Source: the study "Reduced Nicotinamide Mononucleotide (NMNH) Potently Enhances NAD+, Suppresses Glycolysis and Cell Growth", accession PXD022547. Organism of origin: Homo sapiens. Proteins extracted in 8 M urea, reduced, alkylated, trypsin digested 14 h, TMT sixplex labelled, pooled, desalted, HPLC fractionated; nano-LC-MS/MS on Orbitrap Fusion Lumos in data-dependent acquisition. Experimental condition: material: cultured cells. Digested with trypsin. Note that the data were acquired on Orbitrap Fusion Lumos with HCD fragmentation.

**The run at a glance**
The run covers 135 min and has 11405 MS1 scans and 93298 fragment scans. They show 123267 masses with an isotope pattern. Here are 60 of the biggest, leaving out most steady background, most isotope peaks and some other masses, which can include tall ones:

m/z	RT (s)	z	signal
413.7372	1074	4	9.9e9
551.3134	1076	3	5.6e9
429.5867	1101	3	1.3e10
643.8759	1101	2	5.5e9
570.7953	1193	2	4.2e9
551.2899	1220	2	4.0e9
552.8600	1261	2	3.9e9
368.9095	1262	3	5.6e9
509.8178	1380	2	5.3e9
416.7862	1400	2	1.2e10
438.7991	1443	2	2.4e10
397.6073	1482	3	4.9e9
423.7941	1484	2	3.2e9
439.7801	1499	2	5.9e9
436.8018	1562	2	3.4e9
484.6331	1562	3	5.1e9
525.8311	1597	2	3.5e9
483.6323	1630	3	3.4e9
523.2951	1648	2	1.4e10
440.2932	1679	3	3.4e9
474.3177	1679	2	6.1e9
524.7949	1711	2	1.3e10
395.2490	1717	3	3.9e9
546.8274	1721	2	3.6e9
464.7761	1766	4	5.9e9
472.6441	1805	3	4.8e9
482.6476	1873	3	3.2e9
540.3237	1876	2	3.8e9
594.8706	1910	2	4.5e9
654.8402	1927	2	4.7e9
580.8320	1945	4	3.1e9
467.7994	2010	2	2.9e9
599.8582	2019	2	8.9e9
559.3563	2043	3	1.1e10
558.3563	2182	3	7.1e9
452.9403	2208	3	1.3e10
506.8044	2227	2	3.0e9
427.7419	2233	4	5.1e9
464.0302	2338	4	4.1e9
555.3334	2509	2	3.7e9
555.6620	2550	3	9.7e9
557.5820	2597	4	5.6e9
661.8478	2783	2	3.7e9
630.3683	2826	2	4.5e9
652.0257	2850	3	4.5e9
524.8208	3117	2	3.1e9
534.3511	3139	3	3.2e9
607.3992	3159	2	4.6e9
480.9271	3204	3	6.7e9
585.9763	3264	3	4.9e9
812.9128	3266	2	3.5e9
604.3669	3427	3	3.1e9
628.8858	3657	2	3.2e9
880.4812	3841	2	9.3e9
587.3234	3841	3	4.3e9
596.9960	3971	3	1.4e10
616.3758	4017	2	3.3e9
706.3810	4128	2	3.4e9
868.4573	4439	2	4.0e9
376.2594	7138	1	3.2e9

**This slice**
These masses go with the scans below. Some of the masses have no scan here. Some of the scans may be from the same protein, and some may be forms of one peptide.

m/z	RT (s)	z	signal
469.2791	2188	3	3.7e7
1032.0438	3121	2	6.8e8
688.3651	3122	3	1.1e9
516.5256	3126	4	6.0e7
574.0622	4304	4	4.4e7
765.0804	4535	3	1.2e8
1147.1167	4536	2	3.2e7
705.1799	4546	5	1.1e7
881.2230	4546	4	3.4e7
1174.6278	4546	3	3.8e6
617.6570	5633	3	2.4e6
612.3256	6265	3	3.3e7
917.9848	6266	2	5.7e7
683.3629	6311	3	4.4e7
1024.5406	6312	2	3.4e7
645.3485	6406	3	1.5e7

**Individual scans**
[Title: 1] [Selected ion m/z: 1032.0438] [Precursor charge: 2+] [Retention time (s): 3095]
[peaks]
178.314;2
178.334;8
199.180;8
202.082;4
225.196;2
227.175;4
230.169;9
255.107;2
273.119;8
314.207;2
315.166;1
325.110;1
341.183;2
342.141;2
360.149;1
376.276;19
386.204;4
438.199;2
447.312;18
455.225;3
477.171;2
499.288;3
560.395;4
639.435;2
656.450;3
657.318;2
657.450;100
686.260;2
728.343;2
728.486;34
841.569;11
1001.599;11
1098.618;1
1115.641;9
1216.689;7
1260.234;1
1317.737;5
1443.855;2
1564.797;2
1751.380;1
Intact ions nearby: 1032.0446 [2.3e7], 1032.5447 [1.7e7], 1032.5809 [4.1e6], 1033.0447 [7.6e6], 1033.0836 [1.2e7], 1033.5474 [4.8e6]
Labelled peaks: 376.28 y_1 +K(+229.16); 447.31 y_2 +A; 560.40 y_3 +L; 657.45 y_4 +P; 728.49 y_5 +A; 841.57 y_6 +L; 1001.60 y_7 +C(+57.02); 1115.64 y_8 +N; 1216.69 y_9 +T; 1317.74 y_10 +T; 1564.80 y_12 +SC(+57.02); 227.18 b_2 +II; 314.21 b_3 +S; 499.29 b_5 +NA; 639.44 y_4-18; 1098.62 y_8-17; 728.34 b_7-18; 199.18 a_2; 202.08 int(SN); 255.11 int(SNA-18); 273.12 int(SNA); 315.17 int(ISN); 360.15 int(SNAS); 386.20 int(ISNA); 230.17 tag ion
Peptide call: IISNASC(+57.02)TTNC(+57.02)LAPLAK(+229.16)
ID confidence: firm
Protein: Glyceraldehyde-3-phosphate dehydrogenase (GAPDH, P04406)

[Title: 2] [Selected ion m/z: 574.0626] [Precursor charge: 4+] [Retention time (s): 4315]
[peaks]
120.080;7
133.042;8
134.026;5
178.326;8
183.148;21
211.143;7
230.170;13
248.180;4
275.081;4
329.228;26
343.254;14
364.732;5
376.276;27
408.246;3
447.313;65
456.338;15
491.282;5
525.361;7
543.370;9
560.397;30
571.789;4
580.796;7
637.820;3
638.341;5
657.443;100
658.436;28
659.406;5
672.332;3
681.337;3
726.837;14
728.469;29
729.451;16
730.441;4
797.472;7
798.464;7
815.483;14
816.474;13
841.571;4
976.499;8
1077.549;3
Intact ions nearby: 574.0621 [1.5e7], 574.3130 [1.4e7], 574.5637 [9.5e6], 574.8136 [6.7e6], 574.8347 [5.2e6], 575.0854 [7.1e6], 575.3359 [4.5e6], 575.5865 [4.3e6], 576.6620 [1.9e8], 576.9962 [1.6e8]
Compared with scan 1, the neutral mass is about 230.15 Da heavier. Shared peaks include that scan's y_1, y_2, y_3, y_4 and y_6.
Labelled peaks: 376.28 y_1 +K(+229.16); 447.31 y_2 +A; 560.40 y_3 +L; 657.44 y_4 +P; 329.23 y_4(2+); 841.57 y_6 +LA; 343.25 b_1 +(+229.16)-I; 456.34 b_2 +I; 543.37 b_3 +S; 815.48 b_6 +NAS; 525.36 b_3-18; 797.47 b_6-18; 183.15 int(PL-28); 211.14 int(PL); 133.04 imm C(cam); 230.17 tag ion
Peptide call: (+229.16)-IISNASC(+57.02)TTN(+0.98)C(+57.02)LAPLAK(+229.16)
ID confidence: fair
Could also be: (+229.16)-IISN(+0.98)ASC(+57.02)TTNC(+57.02)LAPLAK(+229.16) [speculative]
Too few site-determining ions to place the modification firmly.
Protein: Glyceraldehyde-3-phosphate dehydrogenase (GAPDH, P04406)

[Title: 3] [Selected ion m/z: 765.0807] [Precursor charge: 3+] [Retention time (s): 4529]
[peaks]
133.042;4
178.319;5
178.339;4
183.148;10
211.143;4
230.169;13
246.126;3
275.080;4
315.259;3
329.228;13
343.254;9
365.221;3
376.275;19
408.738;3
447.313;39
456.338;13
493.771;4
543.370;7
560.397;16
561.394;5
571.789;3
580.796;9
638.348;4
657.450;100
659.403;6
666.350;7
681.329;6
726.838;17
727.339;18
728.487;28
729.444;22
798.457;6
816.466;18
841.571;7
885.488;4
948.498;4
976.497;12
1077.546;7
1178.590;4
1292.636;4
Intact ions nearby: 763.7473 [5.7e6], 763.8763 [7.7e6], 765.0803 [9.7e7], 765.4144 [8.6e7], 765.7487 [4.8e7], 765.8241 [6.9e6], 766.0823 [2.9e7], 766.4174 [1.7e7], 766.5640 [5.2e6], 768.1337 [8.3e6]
Relative to scan 1, this peptide measures about 230.15 Da heavier. The peaks in common include that scan's y_1, y_2, y_3, y_4, y_5 and y_6.
Labelled peaks: 376.28 y_1 +K(+229.16); 447.31 y_2 +A; 560.40 y_3 +L; 657.45 y_4 +P; 329.23 y_4(2+); 728.49 y_5 +A; 841.57 y_6 +L; 343.25 b_1 +(+229.16)-I; 456.34 b_2 +I; 543.37 b_3 +S; 816.47 b_6 +N(+0.98)AS; 976.50 b_7 +C(+57.02); 1077.55 b_8 +T; 1178.59 b_9 +T; 1292.64 b_10 +N; 798.46 b_6-18; 315.26 a_1; 948.50 a_7; 183.15 int(PL-28); 211.14 int(PL); 275.08 int(NC(+57.02)); 133.04 imm C(cam); 230.17 tag ion
Peptide call: (+229.16)-IISN(+0.98)ASC(+57.02)TTNC(+57.02)LAPLAK(+229.16)
ID confidence: good
Protein: Glyceraldehyde-3-phosphate dehydrogenase (GAPDH, P04406)

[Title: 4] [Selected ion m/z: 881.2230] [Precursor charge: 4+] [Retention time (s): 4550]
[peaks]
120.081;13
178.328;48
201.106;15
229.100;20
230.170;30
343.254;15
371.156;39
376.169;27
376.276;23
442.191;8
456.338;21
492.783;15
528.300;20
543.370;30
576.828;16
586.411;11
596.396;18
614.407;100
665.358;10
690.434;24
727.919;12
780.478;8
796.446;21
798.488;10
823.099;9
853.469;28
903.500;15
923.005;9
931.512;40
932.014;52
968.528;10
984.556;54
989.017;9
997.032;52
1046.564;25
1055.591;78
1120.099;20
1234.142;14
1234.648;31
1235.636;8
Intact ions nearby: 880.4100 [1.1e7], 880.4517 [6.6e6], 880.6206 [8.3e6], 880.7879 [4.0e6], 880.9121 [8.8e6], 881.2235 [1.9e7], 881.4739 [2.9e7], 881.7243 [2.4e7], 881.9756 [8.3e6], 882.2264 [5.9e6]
Labelled peaks: 376.28 y_1 +K(+229.16); 690.43 y_4 +NSL; 968.53 y_6 +YD; 727.92 y_8(2+) +EK(+229.16); 796.45 y_9(2+) +H; 853.47 y_10(2+) +N; 931.51 y_12(2+) +GV; 997.03 y_13(2+) +M; 1046.56 y_14(2+) +V; 1120.10 y_15(2+) +F; 1234.14 y_17(2+) +PM; 823.10 y_17(3+); 343.25 b_1 +(+229.16)-I; 456.34 b_2 +I; 543.37 b_3 +S; 614.41 b_4 +A; 798.49 b_6 +PS; 984.56 b_8 +AD; 1055.59 b_9 +A; 923.01 y_12-17(2+); 596.40 b_4-18; 780.48 b_6-18; 586.41 a_4; 201.11 int(PM-28); 229.10 int(PM); 371.16 int(PSAD); 376.17 int(PMF); 442.19 int(PSADA); 120.08 imm F; 230.17 tag ion; 932.01 y_12(2+) 13C; 1234.65 y_17(2+) 13C
Peptide call: (+229.16)-IISAPSADAPMFVMGVNHEK(+229.16)YDNSLK(+229.16)
ID confidence: firm
Protein: Glyceraldehyde-3-phosphate dehydrogenase (GAPDH, P04406)

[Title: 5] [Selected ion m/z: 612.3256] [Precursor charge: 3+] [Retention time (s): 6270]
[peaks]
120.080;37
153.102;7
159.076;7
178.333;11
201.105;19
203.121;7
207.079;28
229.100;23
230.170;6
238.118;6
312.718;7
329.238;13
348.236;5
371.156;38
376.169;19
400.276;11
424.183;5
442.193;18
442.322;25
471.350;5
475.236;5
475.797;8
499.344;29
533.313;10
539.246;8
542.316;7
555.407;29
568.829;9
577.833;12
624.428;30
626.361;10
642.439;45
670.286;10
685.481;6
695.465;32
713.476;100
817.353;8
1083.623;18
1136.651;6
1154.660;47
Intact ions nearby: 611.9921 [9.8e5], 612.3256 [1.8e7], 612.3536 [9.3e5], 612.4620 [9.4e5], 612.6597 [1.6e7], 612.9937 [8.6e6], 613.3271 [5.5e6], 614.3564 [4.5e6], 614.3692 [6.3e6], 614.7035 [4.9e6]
Labelled peaks: 207.08 y_2 +MG; 329.24 b_1 +(+229.16)-V; 442.32 b_2 +I; 555.41 b_3 +I; 642.44 b_4 +S; 713.48 b_5 +A; 1083.62 b_9; 1154.66 b_10 +A; 624.43 b_4-18; 695.47 b_5-18; 1136.65 b_10-18; 685.48 a_5; 159.08 int(SA); 201.11 int(PM-28); 229.10 int(PM); 371.16 int(PSAD); 376.17 int(PMF); 442.19 int(PSADA); 475.24 int(PMFV); 539.25 int(PSADAP); 120.08 imm F; 230.17 tag ion
Peptide call: (+229.16)-VIISAPSADAPMFVMG
ID confidence: firm
Protein: Glyceraldehyde-3-phosphate dehydrogenase (GAPDH, P04406)

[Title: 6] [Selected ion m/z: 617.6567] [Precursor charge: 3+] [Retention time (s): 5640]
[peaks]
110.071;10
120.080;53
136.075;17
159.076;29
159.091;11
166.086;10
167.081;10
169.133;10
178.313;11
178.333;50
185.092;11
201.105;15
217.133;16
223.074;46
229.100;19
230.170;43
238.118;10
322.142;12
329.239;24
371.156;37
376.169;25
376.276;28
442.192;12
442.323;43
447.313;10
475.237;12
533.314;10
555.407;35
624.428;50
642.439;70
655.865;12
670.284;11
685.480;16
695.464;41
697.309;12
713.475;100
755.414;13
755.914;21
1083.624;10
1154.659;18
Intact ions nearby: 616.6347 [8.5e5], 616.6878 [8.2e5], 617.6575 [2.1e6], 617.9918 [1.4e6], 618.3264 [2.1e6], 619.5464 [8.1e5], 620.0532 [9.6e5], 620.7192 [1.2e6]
Relative to scan 5, the neutral mass is about 15.99 Da heavier. The peaks in common include that scan's b_1, b_2, b_3, b_4, b_5, b_9 and b_10. Moved by the same mass: scan 5's y_2 to 223.07.
Labelled peaks: 223.07 y_2 +M(+15.99)G; 322.14 y_3 +V; 697.31 y_6 +PMF; 329.24 b_1 +(+229.16)-V; 442.32 b_2 +I; 555.41 b_3 +I; 642.44 b_4 +S; 713.48 b_5 +A; 1083.62 b_9; 1154.66 b_10 +A; 159.08 y_2-64; 624.43 b_4-18; 695.46 b_5-18; 685.48 a_5; 167.08 int(PS-18); 185.09 int(PS); 201.11 int(PM-28); 229.10 int(PM); 371.16 int(PSAD); 376.17 int(PMF); 442.19 int(PSADA); 475.24 int(PMFV); 120.08 imm F; 230.17 tag ion
Peptide call: (+229.16)-VIISAPSADAPMFVM(+15.99)G
ID confidence: firm
Protein: Glyceraldehyde-3-phosphate dehydrogenase (GAPDH, P04406)

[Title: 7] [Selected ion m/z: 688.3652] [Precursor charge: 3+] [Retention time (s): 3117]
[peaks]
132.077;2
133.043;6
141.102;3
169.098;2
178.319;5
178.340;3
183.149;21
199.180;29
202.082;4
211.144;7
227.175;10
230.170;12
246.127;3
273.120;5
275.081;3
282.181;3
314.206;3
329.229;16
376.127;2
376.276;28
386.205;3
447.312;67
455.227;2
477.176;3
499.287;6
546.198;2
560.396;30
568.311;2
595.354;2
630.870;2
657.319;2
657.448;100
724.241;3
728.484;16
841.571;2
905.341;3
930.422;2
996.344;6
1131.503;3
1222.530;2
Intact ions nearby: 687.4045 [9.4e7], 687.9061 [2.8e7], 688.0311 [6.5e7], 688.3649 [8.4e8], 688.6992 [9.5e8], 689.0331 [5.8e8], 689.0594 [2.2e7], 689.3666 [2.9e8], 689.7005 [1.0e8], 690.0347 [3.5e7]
The same neutral mass as scan 1, in a different charge state and at about the same time. The peaks in common include scan 1's b_3, b_5, y_1, y_2, y_3, y_4, y_5 and y_6.
Labelled peaks: 376.28 y_1 +K(+229.16); 447.31 y_2 +A; 560.40 y_3 +L; 657.45 y_4 +P; 329.23 y_4(2+); 728.48 y_5 +A; 841.57 y_6 +L; 227.18 b_2 +II; 314.21 b_3 +S; 499.29 b_5 +NA; 1222.53 b_11; 568.31 b_6-18; 199.18 a_2; 141.10 int(AP-28); 169.10 int(AP); 183.15 int(PL-28); 202.08 int(SN); 211.14 int(PL); 273.12 int(SNA); 275.08 int(NC(+57.02)); 282.18 int(LAP); 376.13 int(TNC(+57.02)); 386.21 int(ISNA); 477.18 int(C(+57.02)TTN); 133.04 imm C(cam); 230.17 tag ion
Peptide call: IISNASC(+57.02)TTNC(+57.02)LAPLAK(+229.16)
ID confidence: firm
Protein: Glyceraldehyde-3-phosphate dehydrogenase (GAPDH, P04406)

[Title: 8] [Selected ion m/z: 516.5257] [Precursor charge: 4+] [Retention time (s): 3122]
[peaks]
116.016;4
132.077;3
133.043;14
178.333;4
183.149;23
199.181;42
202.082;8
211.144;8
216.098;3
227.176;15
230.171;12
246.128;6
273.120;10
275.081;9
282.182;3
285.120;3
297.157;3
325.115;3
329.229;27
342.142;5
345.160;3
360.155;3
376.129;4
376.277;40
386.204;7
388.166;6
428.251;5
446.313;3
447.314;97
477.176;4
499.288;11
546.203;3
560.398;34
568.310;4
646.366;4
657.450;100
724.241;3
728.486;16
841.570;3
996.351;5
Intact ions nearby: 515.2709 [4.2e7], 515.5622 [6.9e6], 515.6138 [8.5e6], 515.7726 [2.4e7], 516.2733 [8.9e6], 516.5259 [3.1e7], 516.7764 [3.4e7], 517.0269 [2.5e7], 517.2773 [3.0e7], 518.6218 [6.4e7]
The same neutral mass as scan 7, at another charge and at about the same time. The peaks in common include that scan's b_5, y_1, y_2, y_3, y_4, y_4(2+), y_5 and y_6.
Labelled peaks: 376.28 y_1 +K(+229.16); 447.31 y_2 +A; 560.40 y_3 +L; 657.45 y_4 +P; 329.23 y_4(2+); 728.49 y_5 +A; 841.57 y_6 +L; 227.18 b_2 +II; 428.25 b_4 +SN; 499.29 b_5 +A; 568.31 b_6-18; 199.18 a_2; 183.15 int(PL-28); 202.08 int(SN); 211.14 int(PL); 216.10 int(TN); 273.12 int(SNA); 275.08 int(NC(+57.02)); 282.18 int(LAP); 345.16 int(C(+57.02)LA); 376.13 int(TNC(+57.02)); 386.20 int(ISNA); 388.17 int(NC(+57.02)L); 477.18 int(C(+57.02)TTN); 133.04 imm C(cam); 230.17 tag ion
Peptide call: IISNASC(+57.02)TTNC(+57.02)LAPLAK(+229.16)
ID confidence: firm
Protein: Glyceraldehyde-3-phosphate dehydrogenase (GAPDH, P04406)

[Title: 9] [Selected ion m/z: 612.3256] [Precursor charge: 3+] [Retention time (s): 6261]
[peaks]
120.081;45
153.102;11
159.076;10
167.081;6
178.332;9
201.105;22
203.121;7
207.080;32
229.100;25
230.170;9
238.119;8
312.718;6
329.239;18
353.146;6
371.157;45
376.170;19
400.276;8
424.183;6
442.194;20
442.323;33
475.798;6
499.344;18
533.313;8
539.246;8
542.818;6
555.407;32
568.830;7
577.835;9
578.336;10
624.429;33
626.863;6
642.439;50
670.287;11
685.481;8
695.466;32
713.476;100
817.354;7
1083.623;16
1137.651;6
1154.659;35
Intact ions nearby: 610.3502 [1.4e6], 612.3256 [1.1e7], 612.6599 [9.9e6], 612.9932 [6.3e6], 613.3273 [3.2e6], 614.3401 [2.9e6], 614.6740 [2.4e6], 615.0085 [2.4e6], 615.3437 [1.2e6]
Same precursor as scan 5 and at about the same time. Shared peaks include scan 5's b_1, b_2, b_3, b_4, b_5, b_9, b_10 and y_2.
Labelled peaks: 207.08 y_2 +MG; 329.24 b_1 +(+229.16)-V; 442.32 b_2 +I; 555.41 b_3 +I; 642.44 b_4 +S; 713.48 b_5 +A; 1083.62 b_9; 1154.66 b_10 +A; 624.43 b_4-18; 695.47 b_5-18; 685.48 a_5; 159.08 int(SA); 201.11 int(PM-28); 229.10 int(PM); 371.16 int(PSAD); 376.17 int(PMF); 442.19 int(PSADA); 539.25 int(PSADAP); 120.08 imm F; 230.17 tag ion
Peptide call: (+229.16)-VIISAPSADAPMFVMG
ID confidence: firm
Protein: Glyceraldehyde-3-phosphate dehydrogenase (GAPDH, P04406)

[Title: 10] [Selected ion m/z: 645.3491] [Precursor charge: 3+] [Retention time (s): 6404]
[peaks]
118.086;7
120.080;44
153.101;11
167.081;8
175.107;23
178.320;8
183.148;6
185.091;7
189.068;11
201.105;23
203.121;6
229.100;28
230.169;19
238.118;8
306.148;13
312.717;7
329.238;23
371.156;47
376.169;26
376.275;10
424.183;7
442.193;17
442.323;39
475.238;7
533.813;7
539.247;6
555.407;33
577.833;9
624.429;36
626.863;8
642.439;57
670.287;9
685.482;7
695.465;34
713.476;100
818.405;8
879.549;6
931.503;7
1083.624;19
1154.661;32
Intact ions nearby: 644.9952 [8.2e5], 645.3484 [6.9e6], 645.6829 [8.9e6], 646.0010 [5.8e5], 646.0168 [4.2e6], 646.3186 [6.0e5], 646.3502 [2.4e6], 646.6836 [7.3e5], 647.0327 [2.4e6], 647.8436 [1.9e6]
Compared with scan 5, the neutral mass is about 99.07 Da heavier. Shared peaks include scan 5's b_1, b_2, b_3, b_4, b_5, b_9 and b_10. Moved by the same mass: that scan's y_2 to 306.15 (y_3 here).
Labelled peaks: 118.09 y_1 +V; 175.11 y_2 +G; 306.15 y_3 +M; 329.24 b_1 +(+229.16)-V; 442.32 b_2 +I; 555.41 b_3 +I; 642.44 b_4 +S; 713.48 b_5 +A; 1083.62 b_9; 1154.66 b_10 +A; 624.43 b_4-18; 695.47 b_5-18; 879.55 b_7-18; 685.48 a_5; 167.08 int(PS-18); 185.09 int(PS); 189.07 int(MG); 201.11 int(PM-28); 229.10 int(PM); 371.16 int(PSAD); 376.17 int(PMF); 442.19 int(PSADA); 475.24 int(PMFV); 539.25 int(PSADAP); 120.08 imm F; 230.17 tag ion
Peptide call: (+229.16)-VIISAPSADAPMFVMGV
ID confidence: firm
Protein: Glyceraldehyde-3-phosphate dehydrogenase (GAPDH, P04406)

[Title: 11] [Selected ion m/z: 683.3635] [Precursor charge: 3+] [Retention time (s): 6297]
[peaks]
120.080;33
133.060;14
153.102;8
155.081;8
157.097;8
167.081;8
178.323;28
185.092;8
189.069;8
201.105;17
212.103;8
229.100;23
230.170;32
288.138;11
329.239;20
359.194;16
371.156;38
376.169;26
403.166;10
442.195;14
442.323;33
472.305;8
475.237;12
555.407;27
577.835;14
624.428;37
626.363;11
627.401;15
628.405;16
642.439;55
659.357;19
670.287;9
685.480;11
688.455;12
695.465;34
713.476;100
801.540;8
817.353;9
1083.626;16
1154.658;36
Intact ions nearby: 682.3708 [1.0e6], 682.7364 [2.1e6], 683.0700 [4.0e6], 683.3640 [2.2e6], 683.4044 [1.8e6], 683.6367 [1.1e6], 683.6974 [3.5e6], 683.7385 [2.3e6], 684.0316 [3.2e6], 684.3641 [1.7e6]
Against scan 10, this peptide measures about 114.04 Da heavier. The peaks in common include that scan's b_1, b_2, b_3, b_4, b_5, b_9 and b_10.
Labelled peaks: 133.06 y_1 +N; 329.24 b_1 +(+229.16)-V; 442.32 b_2 +I; 555.41 b_3 +I; 642.44 b_4 +S; 713.48 b_5 +A; 1083.63 b_9; 1154.66 b_10 +A; 403.17 y_4-17; 624.43 b_4-18; 695.47 b_5-18; 685.48 a_5; 157.10 int(GV); 167.08 int(PS-18); 185.09 int(PS); 189.07 int(MG); 201.11 int(PM-28); 229.10 int(PM); 288.14 int(VMG); 371.16 int(PSAD); 376.17 int(PMF); 442.20 int(PSADA); 475.24 int(PMFV); 120.08 imm F; 230.17 tag ion
Peptide call: (+229.16)-VIISAPSADAPMFVMGVN
ID confidence: good
Protein: Glyceraldehyde-3-phosphate dehydrogenase (GAPDH, P04406)

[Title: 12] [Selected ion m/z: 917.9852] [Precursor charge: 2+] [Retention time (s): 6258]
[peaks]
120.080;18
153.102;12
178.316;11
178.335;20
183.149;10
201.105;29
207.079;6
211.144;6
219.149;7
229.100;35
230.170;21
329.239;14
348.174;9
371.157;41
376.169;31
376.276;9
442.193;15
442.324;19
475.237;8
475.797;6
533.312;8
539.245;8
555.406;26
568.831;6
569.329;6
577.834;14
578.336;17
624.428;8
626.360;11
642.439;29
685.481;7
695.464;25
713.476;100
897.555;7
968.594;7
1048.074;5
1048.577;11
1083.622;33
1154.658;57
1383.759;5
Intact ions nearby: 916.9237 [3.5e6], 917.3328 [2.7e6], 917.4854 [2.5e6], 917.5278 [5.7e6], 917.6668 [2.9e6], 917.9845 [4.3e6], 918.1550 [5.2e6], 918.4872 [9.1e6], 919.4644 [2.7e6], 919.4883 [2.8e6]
Same neutral mass as scan 5, at another charge and at about the same time. The peaks in common include that scan's b_1, b_2, b_3, b_4, b_5, b_9, b_10 and y_2.
Labelled peaks: 207.08 y_2 +MG; 329.24 b_1 +(+229.16)-V; 442.32 b_2 +I; 555.41 b_3 +I; 642.44 b_4 +S; 713.48 b_5 +A; 897.56 b_7 +PS; 968.59 b_8 +A; 1083.62 b_9 +D; 1154.66 b_10 +A; 624.43 b_4-18; 695.46 b_5-18; 685.48 a_5; 201.11 int(PM-28); 229.10 int(PM); 371.16 int(PSAD); 376.17 int(PMF); 442.19 int(PSADA); 475.24 int(PMFV); 539.25 int(PSADAP); 120.08 imm F; 230.17 tag ion
Peptide call: (+229.16)-VIISAPSADAPMFVMG
ID confidence: firm
Protein: Glyceraldehyde-3-phosphate dehydrogenase (GAPDH, P04406)

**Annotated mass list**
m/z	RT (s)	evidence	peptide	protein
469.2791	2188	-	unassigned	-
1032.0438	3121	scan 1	IISNASC(+57.02)TTNC(+57.02)LAPLAK(+229.16)	GAPDH
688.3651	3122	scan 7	IISNASC(+57.02)TTNC(+57.02)LAPLAK(+229.16)	GAPDH
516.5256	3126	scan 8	IISNASC(+57.02)TTNC(+57.02)LAPLAK(+229.16)	GAPDH
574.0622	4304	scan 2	(+229.16)-IISNASC(+57.02)TTN(+0.98)C(+57.02)LAPLAK(+229.16) (site uncertain)	GAPDH
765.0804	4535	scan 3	(+229.16)-IISN(+0.98)ASC(+57.02)TTNC(+57.02)LAPLAK(+229.16)	GAPDH
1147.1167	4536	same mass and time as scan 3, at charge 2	(+229.16)-IISN(+0.98)ASC(+57.02)TTNC(+57.02)LAPLAK(+229.16)	GAPDH
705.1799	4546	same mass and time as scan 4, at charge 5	(+229.16)-IISAPSADAPMFVMGVNHEK(+229.16)YDNSLK(+229.16)	GAPDH
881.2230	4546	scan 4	(+229.16)-IISAPSADAPMFVMGVNHEK(+229.16)YDNSLK(+229.16)	GAPDH
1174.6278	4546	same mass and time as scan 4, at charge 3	(+229.16)-IISAPSADAPMFVMGVNHEK(+229.16)YDNSLK(+229.16)	GAPDH
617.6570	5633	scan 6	(+229.16)-VIISAPSADAPMFVM(+15.99)G	GAPDH
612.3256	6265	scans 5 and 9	(+229.16)-VIISAPSADAPMFVMG	GAPDH
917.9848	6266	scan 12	(+229.16)-VIISAPSADAPMFVMG	GAPDH
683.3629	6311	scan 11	(+229.16)-VIISAPSADAPMFVMGVN	GAPDH
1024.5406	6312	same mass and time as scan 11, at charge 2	(+229.16)-VIISAPSADAPMFVMGVN	GAPDH
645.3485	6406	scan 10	(+229.16)-VIISAPSADAPMFVMGV	GAPDH

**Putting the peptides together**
- Scans 1, 2, 3, 4, 5, 6, 7, 8, 9, 10, 11 and 12: 5 peptides of Glyceraldehyde-3-phosphate dehydrogenase (GAPDH, P04406). These scans cover residues 119-162 of its 335 residues.